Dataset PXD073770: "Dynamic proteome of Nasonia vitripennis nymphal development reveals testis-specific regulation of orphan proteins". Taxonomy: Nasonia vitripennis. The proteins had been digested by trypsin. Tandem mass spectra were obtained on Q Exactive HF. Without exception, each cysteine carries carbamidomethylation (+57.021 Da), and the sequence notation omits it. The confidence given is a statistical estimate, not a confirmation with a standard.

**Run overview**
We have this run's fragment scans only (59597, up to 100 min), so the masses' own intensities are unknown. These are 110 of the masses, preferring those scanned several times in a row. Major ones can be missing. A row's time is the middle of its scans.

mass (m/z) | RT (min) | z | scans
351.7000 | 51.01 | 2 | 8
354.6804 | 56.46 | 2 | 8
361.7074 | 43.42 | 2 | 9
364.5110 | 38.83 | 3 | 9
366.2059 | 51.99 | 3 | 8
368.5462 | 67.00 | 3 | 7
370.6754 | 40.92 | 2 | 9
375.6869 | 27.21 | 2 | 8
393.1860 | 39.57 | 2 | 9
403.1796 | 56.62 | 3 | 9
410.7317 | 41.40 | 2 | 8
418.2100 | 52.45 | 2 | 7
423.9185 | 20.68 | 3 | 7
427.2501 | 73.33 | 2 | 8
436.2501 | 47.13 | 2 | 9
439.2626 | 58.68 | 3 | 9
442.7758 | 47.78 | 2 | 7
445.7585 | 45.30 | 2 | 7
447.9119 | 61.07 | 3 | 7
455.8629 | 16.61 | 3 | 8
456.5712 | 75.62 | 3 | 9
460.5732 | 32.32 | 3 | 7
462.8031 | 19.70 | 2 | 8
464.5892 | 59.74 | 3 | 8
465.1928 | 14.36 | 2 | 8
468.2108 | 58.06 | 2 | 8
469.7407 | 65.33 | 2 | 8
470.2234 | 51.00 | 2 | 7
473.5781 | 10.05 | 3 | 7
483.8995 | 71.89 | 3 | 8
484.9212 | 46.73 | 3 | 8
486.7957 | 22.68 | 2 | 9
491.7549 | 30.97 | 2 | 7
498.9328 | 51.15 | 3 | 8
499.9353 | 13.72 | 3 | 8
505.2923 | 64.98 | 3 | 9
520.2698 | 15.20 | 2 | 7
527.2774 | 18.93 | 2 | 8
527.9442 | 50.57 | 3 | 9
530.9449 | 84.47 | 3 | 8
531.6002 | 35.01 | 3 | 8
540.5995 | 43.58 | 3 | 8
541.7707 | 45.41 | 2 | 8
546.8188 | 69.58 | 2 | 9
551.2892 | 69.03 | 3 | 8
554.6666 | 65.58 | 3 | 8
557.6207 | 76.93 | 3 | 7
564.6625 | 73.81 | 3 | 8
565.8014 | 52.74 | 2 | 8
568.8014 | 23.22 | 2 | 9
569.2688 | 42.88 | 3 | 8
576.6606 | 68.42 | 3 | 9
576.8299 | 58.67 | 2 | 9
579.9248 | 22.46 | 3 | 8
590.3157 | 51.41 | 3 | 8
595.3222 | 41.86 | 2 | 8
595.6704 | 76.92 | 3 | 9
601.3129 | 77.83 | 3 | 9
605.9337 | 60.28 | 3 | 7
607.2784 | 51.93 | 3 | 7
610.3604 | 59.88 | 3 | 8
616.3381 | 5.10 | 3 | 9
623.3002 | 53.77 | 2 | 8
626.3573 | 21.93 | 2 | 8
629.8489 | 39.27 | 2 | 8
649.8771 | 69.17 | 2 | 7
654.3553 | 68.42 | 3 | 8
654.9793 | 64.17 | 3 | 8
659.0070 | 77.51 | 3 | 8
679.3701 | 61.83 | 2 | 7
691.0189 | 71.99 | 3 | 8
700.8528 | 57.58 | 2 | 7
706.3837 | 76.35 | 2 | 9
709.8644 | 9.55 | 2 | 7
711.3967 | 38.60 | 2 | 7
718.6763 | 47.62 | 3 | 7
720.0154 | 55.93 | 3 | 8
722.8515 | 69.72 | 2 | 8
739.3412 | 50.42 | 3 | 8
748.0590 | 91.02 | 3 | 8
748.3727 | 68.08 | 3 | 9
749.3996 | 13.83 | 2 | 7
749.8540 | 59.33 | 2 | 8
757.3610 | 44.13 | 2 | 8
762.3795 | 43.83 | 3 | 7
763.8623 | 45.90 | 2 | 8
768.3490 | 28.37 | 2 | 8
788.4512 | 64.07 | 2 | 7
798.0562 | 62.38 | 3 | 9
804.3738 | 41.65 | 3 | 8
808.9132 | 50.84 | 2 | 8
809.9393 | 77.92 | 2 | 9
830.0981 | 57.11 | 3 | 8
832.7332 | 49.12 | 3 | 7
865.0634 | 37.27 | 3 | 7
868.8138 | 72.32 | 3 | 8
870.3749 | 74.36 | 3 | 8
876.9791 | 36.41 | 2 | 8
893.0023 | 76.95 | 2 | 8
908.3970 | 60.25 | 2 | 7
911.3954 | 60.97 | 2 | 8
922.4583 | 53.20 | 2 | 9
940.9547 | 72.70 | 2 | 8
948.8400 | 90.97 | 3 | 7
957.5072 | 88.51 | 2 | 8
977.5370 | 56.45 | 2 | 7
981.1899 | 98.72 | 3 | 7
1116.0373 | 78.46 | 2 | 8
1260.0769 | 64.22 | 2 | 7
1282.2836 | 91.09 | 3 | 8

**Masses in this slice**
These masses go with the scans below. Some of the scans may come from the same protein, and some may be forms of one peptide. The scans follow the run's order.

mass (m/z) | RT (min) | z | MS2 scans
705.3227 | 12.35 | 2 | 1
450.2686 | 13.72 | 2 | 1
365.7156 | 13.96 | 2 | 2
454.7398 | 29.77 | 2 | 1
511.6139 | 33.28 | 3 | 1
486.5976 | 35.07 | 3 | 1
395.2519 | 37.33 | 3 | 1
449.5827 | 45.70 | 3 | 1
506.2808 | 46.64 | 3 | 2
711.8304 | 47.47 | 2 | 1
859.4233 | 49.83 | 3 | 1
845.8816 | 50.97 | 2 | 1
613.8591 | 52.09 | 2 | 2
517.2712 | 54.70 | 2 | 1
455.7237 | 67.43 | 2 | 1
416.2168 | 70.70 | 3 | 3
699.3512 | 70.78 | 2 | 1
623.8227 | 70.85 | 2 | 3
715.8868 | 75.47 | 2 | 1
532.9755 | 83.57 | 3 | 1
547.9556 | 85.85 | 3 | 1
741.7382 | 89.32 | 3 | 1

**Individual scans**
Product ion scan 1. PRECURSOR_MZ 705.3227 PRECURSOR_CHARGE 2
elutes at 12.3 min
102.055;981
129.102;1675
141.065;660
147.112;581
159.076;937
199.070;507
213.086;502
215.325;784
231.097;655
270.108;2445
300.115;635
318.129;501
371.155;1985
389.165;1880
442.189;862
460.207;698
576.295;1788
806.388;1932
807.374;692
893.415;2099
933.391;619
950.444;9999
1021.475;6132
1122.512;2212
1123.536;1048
Sequences that fit:
1. ASETAGSTESNVEK 0.99
Ions assigned: 950.444 -> y(9) | 1021.475 -> y(10) | 270.108 -> b(3)-H2O | 1122.512 -> y(11) | 893.415 -> y(8) | 371.155 -> b(4)-H2O | 806.388 -> y(7) | 389.165 -> b(4) | 576.295 -> y(5) | 129.102 -> y(1)-H2O | 102.055 -> imm. E | 159.076 -> b(2) | 442.189 -> b(5)-H2O | 460.207 -> b(5) | 141.065 -> b(2)-H2O | 231.097 -> internal-ET | 300.115 -> internal-SET-H2O | 147.112 -> y(1) | 213.086 -> internal-ET-H2O | 318.129 -> internal-SET

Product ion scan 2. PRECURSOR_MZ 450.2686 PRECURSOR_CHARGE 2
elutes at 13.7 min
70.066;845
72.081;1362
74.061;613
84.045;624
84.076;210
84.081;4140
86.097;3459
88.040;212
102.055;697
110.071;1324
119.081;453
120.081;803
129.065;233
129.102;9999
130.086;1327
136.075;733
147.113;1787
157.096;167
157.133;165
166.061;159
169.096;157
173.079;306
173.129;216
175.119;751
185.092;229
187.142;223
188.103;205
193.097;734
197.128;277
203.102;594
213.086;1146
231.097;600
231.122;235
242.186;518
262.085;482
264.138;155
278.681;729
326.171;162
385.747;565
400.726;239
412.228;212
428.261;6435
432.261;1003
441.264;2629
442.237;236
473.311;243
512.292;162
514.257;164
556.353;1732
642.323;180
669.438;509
Sequences that fit:
1. ETIKPVGR 0.85
Ions assigned: 129.102 -> internal-VG-CO | 428.261 -> y(4) | 84.081 -> imm. K-NH3 | 86.097 -> imm. L/I | 441.264 -> precursor-H2O 2+ | 556.353 -> y(5) | 72.081 -> imm. V | 213.086 -> b(2)-H2O | 70.066 -> imm. P | 175.119 -> y(1) | 278.681 -> y(5) 2+ | 102.055 -> a(1) | 84.045 -> imm. E-H2O | 74.061 -> imm. T | 231.097 -> b(2) | 203.102 -> a(2) | 385.747 -> y(7) 2+ | 242.186 -> internal-IK | 669.438 -> y(6) | 197.128 -> internal-PV | 157.096 -> internal-VG | 326.171 -> b(3)-H2O

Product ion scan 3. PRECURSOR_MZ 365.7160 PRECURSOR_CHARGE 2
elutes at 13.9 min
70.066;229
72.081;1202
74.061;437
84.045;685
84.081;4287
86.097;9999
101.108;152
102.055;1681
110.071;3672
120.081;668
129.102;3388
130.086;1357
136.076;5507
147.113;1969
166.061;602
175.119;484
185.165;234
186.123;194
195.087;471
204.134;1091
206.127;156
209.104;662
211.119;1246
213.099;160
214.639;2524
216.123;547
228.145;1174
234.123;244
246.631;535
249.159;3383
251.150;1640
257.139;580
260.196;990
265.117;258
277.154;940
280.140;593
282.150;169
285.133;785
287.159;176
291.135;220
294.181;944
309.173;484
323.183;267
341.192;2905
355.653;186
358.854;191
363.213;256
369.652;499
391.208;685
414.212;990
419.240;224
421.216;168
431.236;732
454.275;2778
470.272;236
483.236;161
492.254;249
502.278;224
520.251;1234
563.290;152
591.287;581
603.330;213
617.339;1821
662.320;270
Sequences that fit: none found

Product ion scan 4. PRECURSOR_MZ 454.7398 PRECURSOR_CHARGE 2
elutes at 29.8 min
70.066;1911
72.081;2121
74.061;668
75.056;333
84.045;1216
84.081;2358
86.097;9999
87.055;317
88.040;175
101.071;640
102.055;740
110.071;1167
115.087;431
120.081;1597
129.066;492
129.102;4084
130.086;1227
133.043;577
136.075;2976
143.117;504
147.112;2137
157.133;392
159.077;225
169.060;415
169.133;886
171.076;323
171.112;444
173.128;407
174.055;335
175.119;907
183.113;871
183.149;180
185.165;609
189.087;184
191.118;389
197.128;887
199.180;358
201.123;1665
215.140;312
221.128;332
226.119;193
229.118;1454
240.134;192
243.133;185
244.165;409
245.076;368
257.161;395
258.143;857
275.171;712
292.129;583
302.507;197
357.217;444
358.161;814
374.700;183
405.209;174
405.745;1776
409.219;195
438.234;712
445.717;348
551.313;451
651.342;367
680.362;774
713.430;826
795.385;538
Sequences that fit:
1. LDELYQK 0.99
Ions assigned: 86.097 -> imm. L/I | 129.102 -> y(1)-H2O | 136.075 -> imm. Y | 84.081 -> imm. K-NH3 | 147.112 -> y(1) | 201.123 -> a(2) | 229.118 -> b(2) | 130.086 -> y(1)-NH3 | 84.045 -> imm. E-H2O | 258.143 -> y(2)-NH3 | 358.161 -> b(3) | 680.362 -> y(5) | 102.055 -> imm. E | 275.171 -> y(2) | 438.234 -> y(3) | 101.071 -> imm. Q | 292.129 -> internal-YQ | 795.385 -> y(6) | 551.313 -> y(4) | 257.161 -> y(2)-H2O | 245.076 -> internal-DE | 215.140 -> internal-EL-CO | 243.133 -> internal-EL | 88.040 -> imm. D | 405.209 -> internal-LYQ

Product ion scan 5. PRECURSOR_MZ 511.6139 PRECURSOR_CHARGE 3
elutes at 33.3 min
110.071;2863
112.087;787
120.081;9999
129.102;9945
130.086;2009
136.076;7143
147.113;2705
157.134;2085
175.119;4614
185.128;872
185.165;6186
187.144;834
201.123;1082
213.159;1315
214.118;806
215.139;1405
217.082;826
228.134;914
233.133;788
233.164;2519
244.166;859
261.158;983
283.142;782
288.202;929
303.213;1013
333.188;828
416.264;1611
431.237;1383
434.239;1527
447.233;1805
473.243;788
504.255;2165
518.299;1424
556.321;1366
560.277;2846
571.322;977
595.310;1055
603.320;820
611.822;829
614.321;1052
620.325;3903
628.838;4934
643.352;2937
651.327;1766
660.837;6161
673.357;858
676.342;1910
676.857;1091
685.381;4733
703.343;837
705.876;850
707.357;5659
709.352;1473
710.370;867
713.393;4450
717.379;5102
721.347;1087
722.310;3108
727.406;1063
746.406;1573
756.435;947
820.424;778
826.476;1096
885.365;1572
Sequences that fit:
1. VLDRTQISGM[Oxidation]IQR 0.99
Ions assigned: 185.165 -> a(2) | 660.837 -> y(11) 2+ | 707.357 -> y(6) | 717.379 -> y(12) 2+ | 628.838 -> y(11)-CH4SO 2+ | 685.381 -> y(12)-CH4SO 2+ | 175.119 -> y(1) | 713.393 -> b(6) | 620.325 -> y(5) | 643.352 -> y(6)-CH4SO | 416.264 -> y(3) | 556.321 -> y(5)-CH4SO | 213.159 -> b(2) | 826.476 -> b(7) | 571.322 -> y(10)-CH4SO 2+ | 756.435 -> y(7)-CH4SO | 603.320 -> y(10) 2+ | 112.087 -> imm. R-NH3 | 820.424 -> y(7)

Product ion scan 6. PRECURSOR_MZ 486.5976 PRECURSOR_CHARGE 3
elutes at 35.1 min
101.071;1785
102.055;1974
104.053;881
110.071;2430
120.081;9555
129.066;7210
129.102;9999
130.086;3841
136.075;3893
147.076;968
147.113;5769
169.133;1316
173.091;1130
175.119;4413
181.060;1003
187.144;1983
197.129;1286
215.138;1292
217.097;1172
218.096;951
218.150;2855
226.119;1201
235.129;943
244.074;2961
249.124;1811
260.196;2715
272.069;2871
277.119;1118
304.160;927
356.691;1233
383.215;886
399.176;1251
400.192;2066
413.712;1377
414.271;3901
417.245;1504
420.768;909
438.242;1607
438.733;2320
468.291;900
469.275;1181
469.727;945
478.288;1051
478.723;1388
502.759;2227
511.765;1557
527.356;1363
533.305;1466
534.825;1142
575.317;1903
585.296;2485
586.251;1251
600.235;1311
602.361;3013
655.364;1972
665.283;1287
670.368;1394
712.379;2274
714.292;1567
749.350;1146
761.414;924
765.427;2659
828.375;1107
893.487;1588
Sequences that fit:
1. QCTLDANKLPVAK 0.99
Ions assigned: 129.102 -> y(1)-H2O | 147.113 -> y(1) | 414.271 -> y(4) | 130.086 -> y(1)-NH3 | 272.069 -> b(2)-NH3 | 218.150 -> y(2) | 101.071 -> a(1) | 527.356 -> y(5) | 469.275 -> y(9)-H2O 2+ | 534.825 -> y(10) 2+ | 420.768 -> y(8) 2+
Another precursor seems to contribute: ECFEQYGKIER, charge 3, m/z 486.89; its peaks: 175.119 -> y(1) | 304.160 -> y(2) | 417.245 -> y(3) | 602.361 -> y(5) | 765.427 -> y(6) | 893.487 -> y(7)

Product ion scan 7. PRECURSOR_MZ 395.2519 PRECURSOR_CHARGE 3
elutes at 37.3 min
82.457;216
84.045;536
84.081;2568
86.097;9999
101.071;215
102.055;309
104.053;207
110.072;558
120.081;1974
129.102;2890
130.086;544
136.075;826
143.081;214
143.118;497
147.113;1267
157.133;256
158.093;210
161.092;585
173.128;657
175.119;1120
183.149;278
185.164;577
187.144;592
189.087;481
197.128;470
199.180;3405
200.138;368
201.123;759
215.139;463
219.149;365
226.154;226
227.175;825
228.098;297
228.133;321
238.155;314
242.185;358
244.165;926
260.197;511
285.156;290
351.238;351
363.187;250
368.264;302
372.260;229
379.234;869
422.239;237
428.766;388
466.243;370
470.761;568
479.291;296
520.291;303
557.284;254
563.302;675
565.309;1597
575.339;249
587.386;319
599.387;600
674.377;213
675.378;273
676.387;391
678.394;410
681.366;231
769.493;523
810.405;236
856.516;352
Sequences that fit:
1. IITSGINLKPK 0.99
Ions assigned: 86.097 -> imm. L/I | 199.180 -> a(2) | 129.102 -> y(1)-H2O | 84.081 -> imm. K-NH3 | 147.113 -> y(1) | 244.165 -> y(2) | 227.175 -> b(2) | 599.387 -> y(5) | 187.144 -> internal-IT-CO | 161.092 -> internal-TS-CO | 130.086 -> y(1)-NH3 | 769.493 -> y(7) | 189.087 -> internal-TS | 197.128 -> internal-IT-H2O | 215.139 -> internal-IT | 428.766 -> y(8) 2+ | 200.138 -> internal-IN-CO | 242.185 -> internal-LK | 228.133 -> internal-IN | 479.291 -> y(9) 2+ | 285.156 -> internal-GIN | 372.260 -> y(3) | 226.154 -> y(2)-H2O

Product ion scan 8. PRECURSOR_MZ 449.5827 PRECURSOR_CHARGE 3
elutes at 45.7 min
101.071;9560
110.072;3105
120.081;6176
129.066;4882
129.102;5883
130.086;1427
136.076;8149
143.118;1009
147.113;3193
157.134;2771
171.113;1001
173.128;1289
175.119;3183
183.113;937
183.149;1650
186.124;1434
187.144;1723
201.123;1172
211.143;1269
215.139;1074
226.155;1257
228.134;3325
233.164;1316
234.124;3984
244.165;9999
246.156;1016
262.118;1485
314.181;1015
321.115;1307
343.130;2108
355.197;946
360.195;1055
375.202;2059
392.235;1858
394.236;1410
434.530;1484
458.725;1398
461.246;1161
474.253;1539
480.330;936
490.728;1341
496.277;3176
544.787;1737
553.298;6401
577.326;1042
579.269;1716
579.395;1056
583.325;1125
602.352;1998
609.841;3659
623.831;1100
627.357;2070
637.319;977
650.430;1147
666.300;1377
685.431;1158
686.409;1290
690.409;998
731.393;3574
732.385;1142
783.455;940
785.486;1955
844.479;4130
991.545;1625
Sequences that fit:
1. GAINFLEKTEPK 0.99
Ions assigned: 244.165 -> y(2) | 101.071 -> a(2) | 553.298 -> y(9) 2+ | 120.081 -> imm. F | 129.102 -> y(1)-H2O | 129.066 -> b(2) | 844.479 -> y(7) | 234.124 -> internal-NF-CO | 609.841 -> y(10) 2+ | 731.393 -> y(6) | 228.134 -> internal-IN | 147.113 -> y(1) | 496.277 -> y(8) 2+ | 375.202 -> internal-INF | 602.352 -> y(5) | 544.787 -> y(9)-NH3 2+ | 991.545 -> y(8) | 474.253 -> y(4) | 262.118 -> internal-NF | 130.086 -> y(1)-NH3 | 226.155 -> y(2)-H2O | 355.197 -> y(3)-H2O

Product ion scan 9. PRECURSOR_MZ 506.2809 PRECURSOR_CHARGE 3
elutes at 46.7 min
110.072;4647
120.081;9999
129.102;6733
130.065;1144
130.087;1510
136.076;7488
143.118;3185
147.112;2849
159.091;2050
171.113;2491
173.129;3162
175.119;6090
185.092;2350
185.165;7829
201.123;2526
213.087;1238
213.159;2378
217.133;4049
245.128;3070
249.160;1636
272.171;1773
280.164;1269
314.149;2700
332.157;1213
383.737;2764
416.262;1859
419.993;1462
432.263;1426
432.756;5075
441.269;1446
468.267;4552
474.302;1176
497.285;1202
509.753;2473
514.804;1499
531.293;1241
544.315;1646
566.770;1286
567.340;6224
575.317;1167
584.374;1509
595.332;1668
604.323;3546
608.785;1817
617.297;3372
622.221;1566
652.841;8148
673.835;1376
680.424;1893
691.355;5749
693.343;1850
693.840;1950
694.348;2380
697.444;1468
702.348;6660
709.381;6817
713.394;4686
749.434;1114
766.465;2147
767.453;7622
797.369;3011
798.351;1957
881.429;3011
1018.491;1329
Relative to scan 5, the neutral mass is about 16.00 Da lighter. The peaks in common include scan 5's b(2), b(6), y(1) and y(3). Shifted by that mass, divided by the ion's charge: that scan's y(5) to 604.323, y(6) to 691.355, y(10) 2+ to 595.332, y(11) 2+ to 652.841, y(12) 2+ to 709.381.
Sequences that fit:
1. VLDRTQISGMIQR 0.99
Ions assigned: 652.841 -> y(11) 2+ | 185.165 -> a(2) | 709.381 -> y(12) 2+ | 175.119 -> y(1) | 691.355 -> y(6) | 713.394 -> b(6) | 604.323 -> y(5) | 213.159 -> b(2) | 416.262 -> y(3) | 595.332 -> y(10) 2+

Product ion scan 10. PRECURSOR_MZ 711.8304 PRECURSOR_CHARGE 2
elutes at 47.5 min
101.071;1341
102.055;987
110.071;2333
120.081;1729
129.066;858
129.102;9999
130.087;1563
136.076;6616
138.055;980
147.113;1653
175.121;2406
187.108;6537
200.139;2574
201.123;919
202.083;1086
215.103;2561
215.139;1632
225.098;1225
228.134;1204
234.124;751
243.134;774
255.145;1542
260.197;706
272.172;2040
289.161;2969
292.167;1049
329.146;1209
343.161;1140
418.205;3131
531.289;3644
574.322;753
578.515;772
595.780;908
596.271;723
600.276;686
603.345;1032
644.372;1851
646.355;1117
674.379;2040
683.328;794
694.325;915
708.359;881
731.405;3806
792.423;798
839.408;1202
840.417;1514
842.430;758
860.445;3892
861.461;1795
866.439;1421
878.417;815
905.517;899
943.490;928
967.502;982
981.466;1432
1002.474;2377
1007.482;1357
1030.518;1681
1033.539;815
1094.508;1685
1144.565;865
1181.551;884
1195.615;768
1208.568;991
Sequences that fit:
1. DVNSM[Oxidation]ESLLENR 0.99
Ions assigned: 187.108 -> a(2) | 860.445 -> y(7) | 731.405 -> y(6) | 531.289 -> y(4) | 418.205 -> y(3) | 289.161 -> y(2) | 215.103 -> b(2) | 175.121 -> y(1) | 644.372 -> y(5) | 1094.508 -> y(9) | 1030.518 -> y(9)-CH4SO | 1007.482 -> y(8) | 329.146 -> b(3) | 1208.568 -> y(10) | 102.055 -> imm. E | 943.490 -> y(8)-CH4SO | 595.780 -> y(10)-H2O 2+ | 1144.565 -> y(10)-CH4SO | 842.430 -> y(7)-H2O | 596.271 -> y(10)-NH3 2+

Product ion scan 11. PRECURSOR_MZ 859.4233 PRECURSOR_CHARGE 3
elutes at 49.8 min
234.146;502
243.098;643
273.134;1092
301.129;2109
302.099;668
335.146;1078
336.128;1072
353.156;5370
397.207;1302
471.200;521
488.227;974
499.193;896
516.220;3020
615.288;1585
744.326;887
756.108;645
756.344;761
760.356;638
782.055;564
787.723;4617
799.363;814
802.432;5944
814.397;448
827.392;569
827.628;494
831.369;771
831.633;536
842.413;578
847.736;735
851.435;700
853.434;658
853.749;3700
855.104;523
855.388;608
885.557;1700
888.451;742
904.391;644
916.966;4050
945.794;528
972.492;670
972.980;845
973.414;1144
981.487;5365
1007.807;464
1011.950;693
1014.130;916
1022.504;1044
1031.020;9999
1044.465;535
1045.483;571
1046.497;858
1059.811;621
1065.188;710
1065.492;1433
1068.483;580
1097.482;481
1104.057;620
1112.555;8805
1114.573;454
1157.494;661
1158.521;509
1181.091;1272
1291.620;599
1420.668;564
Sequences that fit:
1. TNHYVEGGDFGNREDKINELLR 0.90
Ions assigned: 1031.020 -> y(18) 2+ | 1112.555 -> y(19) 2+ | 802.432 -> y(13) 2+ | 353.156 -> b(3) | 981.487 -> y(17) 2+ | 787.723 -> y(20) 3+ | 916.966 -> y(16) 2+ | 853.749 -> precursor-NH3 3+ | 516.220 -> b(4) | 301.129 -> internal-HY | 885.557 -> y(7) | 615.288 -> b(5) | 1181.091 -> y(20) 2+ | 273.134 -> internal-HY-CO | 335.146 -> b(3)-H2O | 336.128 -> b(3)-NH3 | 1022.504 -> y(18)-NH3 2+ | 488.227 -> a(4) | 499.193 -> b(4)-NH3 | 744.326 -> b(6) | 972.980 -> y(17)-NH3 2+ | 888.451 -> y(15) 2+ | 851.435 -> y(14)-NH3 2+

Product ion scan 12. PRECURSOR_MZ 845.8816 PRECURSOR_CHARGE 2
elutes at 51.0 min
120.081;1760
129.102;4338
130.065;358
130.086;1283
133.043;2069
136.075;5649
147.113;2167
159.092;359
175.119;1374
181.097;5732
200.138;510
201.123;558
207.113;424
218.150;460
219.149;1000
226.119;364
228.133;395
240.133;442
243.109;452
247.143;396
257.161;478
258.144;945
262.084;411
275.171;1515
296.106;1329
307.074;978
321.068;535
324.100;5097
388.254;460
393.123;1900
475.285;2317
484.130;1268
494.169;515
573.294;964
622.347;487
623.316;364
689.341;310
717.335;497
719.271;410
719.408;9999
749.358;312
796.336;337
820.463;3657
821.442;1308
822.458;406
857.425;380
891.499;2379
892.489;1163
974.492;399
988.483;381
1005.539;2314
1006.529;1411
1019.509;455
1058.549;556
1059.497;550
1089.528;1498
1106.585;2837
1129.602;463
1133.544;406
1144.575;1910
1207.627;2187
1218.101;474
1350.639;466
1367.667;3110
Sequences that fit:
1. YCCTTNATPFSLQK 0.99
Ions assigned: 719.408 -> y(6) | 136.075 -> imm. Y | 324.100 -> b(2) | 129.102 -> y(1)-H2O | 820.463 -> y(7) | 1367.667 -> y(12) | 1106.585 -> y(10) | 891.499 -> y(8) | 475.285 -> y(4) | 1005.539 -> y(9) | 1207.627 -> y(11) | 147.113 -> y(1) | 133.043 -> imm. C(cam) | 120.081 -> imm. F | 275.171 -> y(2) | 296.106 -> a(2) | 130.086 -> y(1)-NH3 | 484.130 -> b(3) | 258.144 -> y(2)-NH3 | 201.123 -> internal-SL | 321.068 -> internal-CC | 622.347 -> y(5) | 257.161 -> y(2)-H2O | 1350.639 -> y(12)-NH3 | 388.254 -> y(3) | 262.084 -> internal-CT

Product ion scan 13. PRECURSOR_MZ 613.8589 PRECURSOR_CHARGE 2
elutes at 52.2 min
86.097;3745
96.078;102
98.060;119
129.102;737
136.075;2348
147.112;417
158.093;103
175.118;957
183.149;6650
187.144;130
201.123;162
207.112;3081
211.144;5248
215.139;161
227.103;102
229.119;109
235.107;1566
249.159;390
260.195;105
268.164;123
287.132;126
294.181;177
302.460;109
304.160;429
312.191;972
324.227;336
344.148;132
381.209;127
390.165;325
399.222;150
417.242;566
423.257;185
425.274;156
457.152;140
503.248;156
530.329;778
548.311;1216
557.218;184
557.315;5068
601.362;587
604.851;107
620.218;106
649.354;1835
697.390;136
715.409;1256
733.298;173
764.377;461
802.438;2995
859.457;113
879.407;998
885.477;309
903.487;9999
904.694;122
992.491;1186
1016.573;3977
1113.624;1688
Sequences that fit:
1. IPITSNAIIER 0.99
Ions assigned: 903.487 -> y(8) | 183.149 -> a(2) | 211.144 -> b(2) | 557.315 -> y(10) 2+ | 1016.573 -> y(9) | 86.097 -> imm. L/I | 802.438 -> y(7) | 1113.624 -> y(10) | 715.409 -> y(6) | 548.311 -> y(10)-H2O 2+ | 312.191 -> internal-PIT | 175.118 -> y(1) | 530.329 -> y(4) | 601.362 -> y(5) | 417.242 -> y(3) | 304.160 -> y(2) | 324.227 -> b(3) | 885.477 -> y(8)-H2O | 294.181 -> internal-PIT-H2O | 215.139 -> internal-IT | 425.274 -> b(4) | 399.222 -> internal-PITS | 697.390 -> b(7) | 187.144 -> internal-IT-CO | 287.132 -> y(2)-NH3 | 604.851 -> precursor-H2O 2+ | 158.093 -> y(1)-NH3
Another precursor seems to contribute: AYLDDPEYIK, charge 2, m/z 613.80; its peaks: 147.112 -> y(1) | 235.107 -> b(2) | 260.195 -> y(2) | 423.257 -> y(3) | 649.354 -> y(5) | 764.377 -> y(6) | 879.407 -> y(7) | 992.491 -> y(8)

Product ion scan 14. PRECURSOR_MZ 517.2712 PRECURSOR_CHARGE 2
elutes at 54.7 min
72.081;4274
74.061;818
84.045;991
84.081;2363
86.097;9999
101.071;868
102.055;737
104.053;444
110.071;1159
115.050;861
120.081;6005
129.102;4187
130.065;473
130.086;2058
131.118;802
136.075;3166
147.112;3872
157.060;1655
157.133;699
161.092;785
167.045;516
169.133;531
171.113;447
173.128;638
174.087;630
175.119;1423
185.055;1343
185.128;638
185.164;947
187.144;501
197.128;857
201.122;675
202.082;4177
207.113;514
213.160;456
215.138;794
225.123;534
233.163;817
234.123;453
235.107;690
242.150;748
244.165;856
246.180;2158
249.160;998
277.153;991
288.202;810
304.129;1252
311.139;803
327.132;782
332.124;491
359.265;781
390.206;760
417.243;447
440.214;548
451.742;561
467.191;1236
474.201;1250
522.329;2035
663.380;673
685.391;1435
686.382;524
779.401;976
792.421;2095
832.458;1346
Sequences that fit:
1. SNFYYIVK 0.99
Ions assigned: 86.097 -> imm. L/I | 120.081 -> imm. F | 72.081 -> imm. V | 129.102 -> y(1)-H2O | 202.082 -> b(2) | 147.112 -> y(1) | 136.075 -> imm. Y | 84.081 -> imm. K-NH3 | 246.180 -> y(2) | 130.086 -> y(1)-NH3 | 522.329 -> y(4) | 685.391 -> y(5) | 832.458 -> y(6) | 185.055 -> b(2)-NH3 | 474.201 -> internal-FYY | 249.160 -> internal-YI-CO | 277.153 -> internal-YI | 185.164 -> internal-IV-CO | 311.139 -> internal-FY | 327.132 -> internal-YY | 359.265 -> y(3) | 174.087 -> a(2) | 440.214 -> internal-YYI | 332.124 -> b(3)-NH3 | 213.160 -> internal-IV

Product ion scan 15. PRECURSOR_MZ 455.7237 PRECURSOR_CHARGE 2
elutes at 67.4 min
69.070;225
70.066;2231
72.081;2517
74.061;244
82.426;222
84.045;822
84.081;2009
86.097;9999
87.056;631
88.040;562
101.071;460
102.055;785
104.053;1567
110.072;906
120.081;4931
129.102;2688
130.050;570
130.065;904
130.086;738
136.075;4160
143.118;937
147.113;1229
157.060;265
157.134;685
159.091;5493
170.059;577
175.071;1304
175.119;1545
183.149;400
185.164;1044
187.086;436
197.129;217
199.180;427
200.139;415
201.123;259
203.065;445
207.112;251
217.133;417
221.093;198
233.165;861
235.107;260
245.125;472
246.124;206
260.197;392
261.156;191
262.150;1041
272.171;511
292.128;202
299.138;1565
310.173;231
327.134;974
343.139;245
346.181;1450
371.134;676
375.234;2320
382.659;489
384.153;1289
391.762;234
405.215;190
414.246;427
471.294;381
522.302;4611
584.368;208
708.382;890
Sequences that fit:
1. DSWFLSR 0.99
Ions assigned: 86.097 -> imm. L/I | 159.091 -> imm. W | 120.081 -> imm. F | 522.302 -> y(4) | 375.234 -> y(3) | 175.119 -> y(1) | 346.181 -> y(5)-NH3 2+ | 175.071 -> a(2) | 262.150 -> y(2) | 708.382 -> y(5) | 371.134 -> b(3)-H2O | 88.040 -> a(1) | 245.125 -> y(2)-NH3 | 203.065 -> b(2) | 201.123 -> internal-LS

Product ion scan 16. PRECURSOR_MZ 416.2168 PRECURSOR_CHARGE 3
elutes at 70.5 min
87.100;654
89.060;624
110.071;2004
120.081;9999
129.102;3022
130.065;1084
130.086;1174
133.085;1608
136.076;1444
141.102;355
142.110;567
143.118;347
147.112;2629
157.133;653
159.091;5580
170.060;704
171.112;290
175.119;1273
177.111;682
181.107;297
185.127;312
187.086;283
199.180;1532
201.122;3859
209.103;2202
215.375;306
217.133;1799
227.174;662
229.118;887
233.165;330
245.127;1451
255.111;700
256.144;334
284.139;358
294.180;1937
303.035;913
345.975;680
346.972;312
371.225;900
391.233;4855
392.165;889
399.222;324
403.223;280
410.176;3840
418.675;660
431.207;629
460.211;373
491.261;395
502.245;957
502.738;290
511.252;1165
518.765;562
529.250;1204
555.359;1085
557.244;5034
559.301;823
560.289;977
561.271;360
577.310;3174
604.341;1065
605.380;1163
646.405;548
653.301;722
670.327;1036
Sequences that fit:
1. HASNFLWPFK 0.99
Ions assigned: 120.081 -> imm. F | 159.091 -> imm. W | 557.244 -> b(5) | 391.233 -> y(3) | 410.176 -> b(4) | 577.310 -> y(4) | 129.102 -> y(1)-H2O | 147.112 -> y(1) | 209.103 -> b(2) | 110.071 -> imm. H | 294.180 -> y(2) | 217.133 -> internal-PF-CO | 245.127 -> internal-PF | 529.250 -> a(5) | 130.086 -> y(1)-NH3 | 670.327 -> b(6) | 560.289 -> y(4)-NH3 | 392.165 -> b(4)-H2O | 559.301 -> y(4)-H2O | 653.301 -> b(6)-NH3 | 431.207 -> internal-WPF | 284.139 -> internal-WP | 256.144 -> internal-WP-CO | 181.107 -> a(2)

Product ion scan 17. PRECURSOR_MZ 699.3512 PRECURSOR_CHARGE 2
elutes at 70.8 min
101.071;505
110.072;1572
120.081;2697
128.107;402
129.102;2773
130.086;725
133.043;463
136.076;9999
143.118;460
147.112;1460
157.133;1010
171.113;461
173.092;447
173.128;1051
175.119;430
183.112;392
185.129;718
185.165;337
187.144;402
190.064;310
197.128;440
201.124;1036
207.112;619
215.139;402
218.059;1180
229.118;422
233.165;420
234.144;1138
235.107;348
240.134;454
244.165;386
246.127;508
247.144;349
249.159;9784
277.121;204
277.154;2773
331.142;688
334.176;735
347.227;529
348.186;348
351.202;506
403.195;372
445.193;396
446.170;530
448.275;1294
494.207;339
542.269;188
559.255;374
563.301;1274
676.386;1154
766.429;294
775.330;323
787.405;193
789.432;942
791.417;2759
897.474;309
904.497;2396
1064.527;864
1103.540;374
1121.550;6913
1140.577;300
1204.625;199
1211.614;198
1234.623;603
Sequences that fit:
1. YLGCIDIDTLSK 0.99
Ions assigned: 136.076 -> imm. Y | 249.159 -> a(2) | 1121.550 -> y(10) | 129.102 -> y(1)-H2O | 277.154 -> b(2) | 791.417 -> y(7) | 904.497 -> y(8) | 147.112 -> y(1) | 448.275 -> y(4) | 563.301 -> y(5) | 218.059 -> internal-GC | 676.386 -> y(6) | 234.144 -> y(2) | 173.128 -> internal-LS-CO | 201.124 -> internal-LS | 1064.527 -> y(9) | 334.176 -> b(3) | 130.086 -> y(1)-NH3 | 331.142 -> internal-LGC | 1234.623 -> y(11) | 446.170 -> internal-GCID | 347.227 -> y(3) | 133.043 -> imm. C(cam) | 171.113 -> internal-LG | 143.118 -> internal-LG-CO | 197.128 -> internal-TL-H2O | 229.118 -> internal-ID | 215.139 -> internal-TL | 187.144 -> internal-TL-CO | 445.193 -> internal-DIDT | 183.112 -> internal-LS-H2O | 1103.540 -> y(10)-H2O | 494.207 -> b(4) | 190.064 -> internal-GC-CO

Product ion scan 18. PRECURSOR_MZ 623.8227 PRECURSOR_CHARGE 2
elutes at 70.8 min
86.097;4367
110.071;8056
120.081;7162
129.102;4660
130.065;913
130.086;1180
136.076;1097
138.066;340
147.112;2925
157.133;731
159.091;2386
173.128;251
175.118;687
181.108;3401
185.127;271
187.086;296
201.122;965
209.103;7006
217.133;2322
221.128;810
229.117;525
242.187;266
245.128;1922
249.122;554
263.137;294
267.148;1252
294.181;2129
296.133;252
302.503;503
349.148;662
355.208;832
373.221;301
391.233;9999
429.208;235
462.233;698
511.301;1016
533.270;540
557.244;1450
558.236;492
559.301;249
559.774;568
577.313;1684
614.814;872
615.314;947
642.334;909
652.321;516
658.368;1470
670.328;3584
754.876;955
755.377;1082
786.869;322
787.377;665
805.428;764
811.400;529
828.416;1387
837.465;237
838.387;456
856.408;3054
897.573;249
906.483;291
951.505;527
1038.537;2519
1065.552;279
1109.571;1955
The same neutral mass as scan 16, in a different charge state and at about the same time. Recurring here: scan 16's b(2), b(5), b(6), y(1), y(2), y(3) and y(4).
Sequences that fit:
1. HASNFLWPFK 0.99
Ions assigned: 391.233 -> y(3) | 110.071 -> imm. H | 120.081 -> imm. F | 209.103 -> b(2) | 129.102 -> y(1)-H2O | 86.097 -> imm. L/I | 670.328 -> b(6) | 181.108 -> a(2) | 856.408 -> b(7) | 147.112 -> y(1) | 1038.537 -> y(8) | 159.091 -> imm. W | 217.133 -> internal-PF-CO | 294.181 -> y(2) | 1109.571 -> y(9) | 245.128 -> internal-PF | 577.313 -> y(4) | 557.244 -> b(5) | 828.416 -> a(7) | 130.086 -> y(1)-NH3 | 615.314 -> precursor-H2O 2+ iso1 | 642.334 -> a(6) | 614.814 -> precursor-H2O 2+ | 462.233 -> internal-SNFL | 349.148 -> internal-SNF | 951.505 -> y(7) | 652.321 -> b(6)-H2O | 373.221 -> y(3)-H2O | 296.133 -> b(3) | 559.301 -> y(4)-H2O | 837.465 -> y(6)

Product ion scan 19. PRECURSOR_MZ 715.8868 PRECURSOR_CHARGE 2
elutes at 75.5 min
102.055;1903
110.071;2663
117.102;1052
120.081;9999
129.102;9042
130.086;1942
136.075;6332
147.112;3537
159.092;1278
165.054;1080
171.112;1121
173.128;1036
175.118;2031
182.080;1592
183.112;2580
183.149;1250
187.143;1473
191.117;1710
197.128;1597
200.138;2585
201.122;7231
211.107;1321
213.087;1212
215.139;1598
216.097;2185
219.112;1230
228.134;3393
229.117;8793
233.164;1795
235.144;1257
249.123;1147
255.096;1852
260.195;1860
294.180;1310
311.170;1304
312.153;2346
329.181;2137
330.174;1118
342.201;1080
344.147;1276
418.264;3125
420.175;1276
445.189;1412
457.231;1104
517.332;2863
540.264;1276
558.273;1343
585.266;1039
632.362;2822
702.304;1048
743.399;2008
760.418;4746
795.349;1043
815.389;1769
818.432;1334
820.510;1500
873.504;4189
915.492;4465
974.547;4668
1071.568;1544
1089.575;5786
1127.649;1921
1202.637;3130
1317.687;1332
Sequences that fit:
1. LDIDTLQDVGTLK 0.90
Ions assigned: 129.102 -> y(1)-H2O | 229.117 -> b(2) | 201.122 -> a(2) | 1089.575 -> y(10) | 760.418 -> y(7) | 974.547 -> y(9) | 873.504 -> y(8) | 147.112 -> y(1) | 418.264 -> y(4) | 517.332 -> y(5) | 632.362 -> y(6) | 130.086 -> y(1)-NH3 | 260.195 -> y(2) | 1071.568 -> y(10)-H2O | 445.189 -> internal-DIDT | 558.273 -> b(5) | 1317.687 -> y(12) | 211.107 -> b(2)-H2O | 344.147 -> internal-DID | 540.264 -> b(5)-H2O | 457.231 -> b(4) | 342.201 -> b(3)

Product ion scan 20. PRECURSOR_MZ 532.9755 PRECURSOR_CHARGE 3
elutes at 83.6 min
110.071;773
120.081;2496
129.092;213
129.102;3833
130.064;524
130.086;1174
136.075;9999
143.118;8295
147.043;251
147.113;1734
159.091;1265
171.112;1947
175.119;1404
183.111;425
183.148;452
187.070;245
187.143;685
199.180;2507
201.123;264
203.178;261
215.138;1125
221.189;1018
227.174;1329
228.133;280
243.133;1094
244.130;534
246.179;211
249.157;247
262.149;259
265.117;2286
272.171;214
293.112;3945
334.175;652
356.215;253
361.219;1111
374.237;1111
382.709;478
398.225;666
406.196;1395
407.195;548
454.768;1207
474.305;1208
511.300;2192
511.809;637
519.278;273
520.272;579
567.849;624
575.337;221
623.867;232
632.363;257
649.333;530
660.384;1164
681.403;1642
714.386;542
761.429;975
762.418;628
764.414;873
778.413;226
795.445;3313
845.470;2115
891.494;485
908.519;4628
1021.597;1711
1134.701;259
Sequences that fit:
1. GLYELILNGIHGAVK 0.99
Ions assigned: 136.075 -> imm. Y | 143.118 -> a(2) | 908.519 -> y(9) | 293.112 -> internal-YE | 129.102 -> y(1)-H2O | 795.445 -> y(8) | 199.180 -> internal-LI-CO | 265.117 -> internal-YE-CO | 511.300 -> y(5) | 171.112 -> b(2) | 147.113 -> y(1) | 1021.597 -> y(10) | 681.403 -> y(7) | 406.196 -> internal-LYE | 227.174 -> internal-LI | 454.768 -> y(9) 2+ | 130.086 -> y(1)-NH3 | 215.138 -> internal-EL-CO | 374.237 -> y(4) | 243.133 -> internal-EL | 761.429 -> y(14)-H2O 2+ | 110.071 -> imm. H | 398.225 -> y(8) 2+ | 334.175 -> b(3) | 567.849 -> y(11) 2+ | 891.494 -> y(9)-NH3 | 228.133 -> internal-LN | 519.278 -> internal-LYEL | 1134.701 -> y(11) | 632.363 -> y(12) 2+ | 356.215 -> internal-ELI | 623.867 -> y(12)-NH3 2+ | 778.413 -> y(8)-NH3 | 246.179 -> y(2)

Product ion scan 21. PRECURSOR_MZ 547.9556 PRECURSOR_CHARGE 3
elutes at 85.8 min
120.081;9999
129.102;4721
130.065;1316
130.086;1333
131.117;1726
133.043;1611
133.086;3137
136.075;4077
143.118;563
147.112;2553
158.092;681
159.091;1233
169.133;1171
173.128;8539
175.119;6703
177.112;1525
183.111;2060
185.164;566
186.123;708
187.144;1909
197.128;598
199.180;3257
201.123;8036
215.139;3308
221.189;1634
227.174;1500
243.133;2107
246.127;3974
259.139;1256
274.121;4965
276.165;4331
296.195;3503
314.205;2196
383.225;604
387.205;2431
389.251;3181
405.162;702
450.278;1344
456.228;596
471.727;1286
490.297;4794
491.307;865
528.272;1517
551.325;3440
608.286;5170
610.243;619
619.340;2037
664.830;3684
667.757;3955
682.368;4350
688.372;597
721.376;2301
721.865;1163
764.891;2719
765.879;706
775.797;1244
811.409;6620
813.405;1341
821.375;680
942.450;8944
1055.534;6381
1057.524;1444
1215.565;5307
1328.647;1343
Sequences that fit:
1. ISLLCLMEMTFKR 0.99
Ions assigned: 120.081 -> imm. F | 942.450 -> y(7) | 173.128 -> a(2) | 201.123 -> b(2) | 175.119 -> y(1) | 811.409 -> y(6) | 1055.534 -> y(8) | 1215.565 -> y(9) | 608.286 -> y(9) 2+ | 274.121 -> internal-LC | 682.368 -> y(5) | 276.165 -> y(4) 2+ | 246.127 -> internal-LC-CO | 664.830 -> y(10) 2+ | 296.195 -> b(3)-H2O | 551.325 -> y(4) | 199.180 -> internal-LL-CO | 764.891 -> y(12) 2+ | 387.205 -> internal-LLC | 721.376 -> y(11) 2+ | 314.205 -> b(3) | 183.111 -> b(2)-H2O | 133.043 -> imm. C(cam) | 528.272 -> y(8) 2+ | 227.174 -> internal-LL | 450.278 -> y(3) | 1328.647 -> y(10) | 471.727 -> y(7) 2+ | 405.162 -> internal-CLM | 158.092 -> y(1)-NH3

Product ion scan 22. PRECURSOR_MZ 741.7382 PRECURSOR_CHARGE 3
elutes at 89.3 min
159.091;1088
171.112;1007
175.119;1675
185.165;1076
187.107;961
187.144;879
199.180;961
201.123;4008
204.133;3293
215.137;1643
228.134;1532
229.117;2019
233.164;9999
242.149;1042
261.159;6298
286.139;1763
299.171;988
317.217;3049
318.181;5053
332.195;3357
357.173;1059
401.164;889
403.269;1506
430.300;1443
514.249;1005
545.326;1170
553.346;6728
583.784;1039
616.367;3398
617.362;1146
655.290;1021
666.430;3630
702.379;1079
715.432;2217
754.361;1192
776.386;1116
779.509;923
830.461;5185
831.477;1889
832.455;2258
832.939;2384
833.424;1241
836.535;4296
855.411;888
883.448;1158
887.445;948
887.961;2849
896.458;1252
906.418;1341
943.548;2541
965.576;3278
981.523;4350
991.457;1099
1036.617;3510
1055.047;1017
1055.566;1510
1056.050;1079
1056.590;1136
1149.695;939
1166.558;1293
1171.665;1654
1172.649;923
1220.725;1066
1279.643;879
Sequences that fit:
1. LFGIQGFCKDLLDVADILGK isolated at M+1 0.99
Ions assigned: 233.164 -> a(2) | 261.159 -> b(2) | 830.461 -> y(8) | 318.181 -> b(3) | 981.523 -> y(18) 2+ | 201.123 -> internal-DL-CO | 616.367 -> y(6) | 204.133 -> y(2) | 317.217 -> y(3) | 943.548 -> y(9) | 715.432 -> y(7) | 229.117 -> internal-DL | 286.139 -> internal-DVA | 1171.665 -> y(11) | 430.300 -> y(4) | 906.418 -> b(8)-NH3 | 1166.558 -> b(10) | 896.458 -> y(16) 2+ | 545.326 -> y(5) | 242.149 -> internal-IQ | 583.784 -> b(10) 2+ | 1055.047 -> y(19) 2+ | 171.112 -> internal-GI | 299.171 -> internal-GIQ | 187.107 -> y(2)-NH3 | 401.164 -> internal-DVAD | 1279.643 -> b(11)

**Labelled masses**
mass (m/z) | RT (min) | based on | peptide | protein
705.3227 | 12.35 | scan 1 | ASETAGSTESNVEK | THO complex subunit 2 (A0A7M7GBJ8)
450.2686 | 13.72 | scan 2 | ETIKPVGR | THO complex subunit 2 (A0A7M7GBJ8)
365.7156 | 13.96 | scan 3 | not assigned | -
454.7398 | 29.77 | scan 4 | LDELYQK | 26S proteasome non-ATPase regulatory subunit 13 (A0A7M7QNS7)
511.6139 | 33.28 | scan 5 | VLDRTQISGM[Oxidation]IQR | 26S proteasome non-ATPase regulatory subunit 13 (A0A7M7QNS7)
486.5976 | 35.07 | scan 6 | QCTLDANKLPVAK | THO complex subunit 2 (A0A7M7GBJ8)
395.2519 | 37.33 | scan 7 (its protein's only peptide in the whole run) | IITSGINLKPK | Basement membrane-specific heparan sulfate proteoglycan core protein (A0A7M7T6Q4) (rests on one peptide)
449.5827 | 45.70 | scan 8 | GAINFLEKTEPK | 26S proteasome non-ATPase regulatory subunit 13 (A0A7M7QNS7)
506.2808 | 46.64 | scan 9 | VLDRTQISGMIQR | 26S proteasome non-ATPase regulatory subunit 13 (A0A7M7QNS7)
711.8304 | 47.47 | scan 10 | DVNSM[Oxidation]ESLLENR | 26S proteasome non-ATPase regulatory subunit 13 (A0A7M7QNS7)
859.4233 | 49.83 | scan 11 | TNHYVEGGDFGNREDKINELLR | Large ribosomal subunit protein uL30 (A0A7M7QV56)
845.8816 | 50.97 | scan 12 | YCCTTNATPFSLQK | THO complex subunit 2 (A0A7M7GBJ8)
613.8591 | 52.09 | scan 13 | IPITSNAIIER | Large ribosomal subunit protein uL30 (A0A7M7QV56)
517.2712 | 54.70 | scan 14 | SNFYYIVK | THO complex subunit 2 (A0A7M7GBJ8)
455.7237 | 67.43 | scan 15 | DSWFLSR | THO complex subunit 2 (A0A7M7GBJ8)
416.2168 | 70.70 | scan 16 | HASNFLWPFK | Large ribosomal subunit protein uL30 (A0A7M7QV56)
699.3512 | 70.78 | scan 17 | YLGCIDIDTLSK | 26S proteasome non-ATPase regulatory subunit 13 (A0A7M7QNS7)
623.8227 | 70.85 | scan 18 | HASNFLWPFK | Large ribosomal subunit protein uL30 (A0A7M7QV56)
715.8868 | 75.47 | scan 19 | LDIDTLQDVGTLK | THO complex subunit 2 (A0A7M7GBJ8)
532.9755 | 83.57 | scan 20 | GLYELILNGIHGAVK | THO complex subunit 2 (A0A7M7GBJ8)
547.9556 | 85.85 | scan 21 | ISLLCLMEMTFKR | 26S proteasome non-ATPase regulatory subunit 13 (A0A7M7QNS7)
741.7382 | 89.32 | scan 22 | LFGIQGFCKDLLDVADILGK isolated at M+1 | GrpE protein homolog (A0A7M7G9P7)

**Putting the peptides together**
- Scans 1, 2, 6, 12, 14, 15, 19 and 20: 8 peptides of THO complex subunit 2 (A0A7M7GBJ8). These scans cover residues 41-55, 94-101, 116-128, 237-250, 440-452, 536-543, 941-947 and 1178-1191 of its 1439 residues.
- Scans 4, 5, 8, 9, 10, 17 and 21: 6 peptides of 26S proteasome non-ATPase regulatory subunit 13 (A0A7M7QNS7). These scans cover residues 32-38, 99-110, 187-198, 280-292, 348-360 and 367-378 of its 385 residues.
- Scans 11, 13, 16 and 18: 3 peptides of Large ribosomal subunit protein uL30 (100122272, A0A7M7QV56). These scans cover residues 187-197, 223-232 and 244-265 of its 268 residues.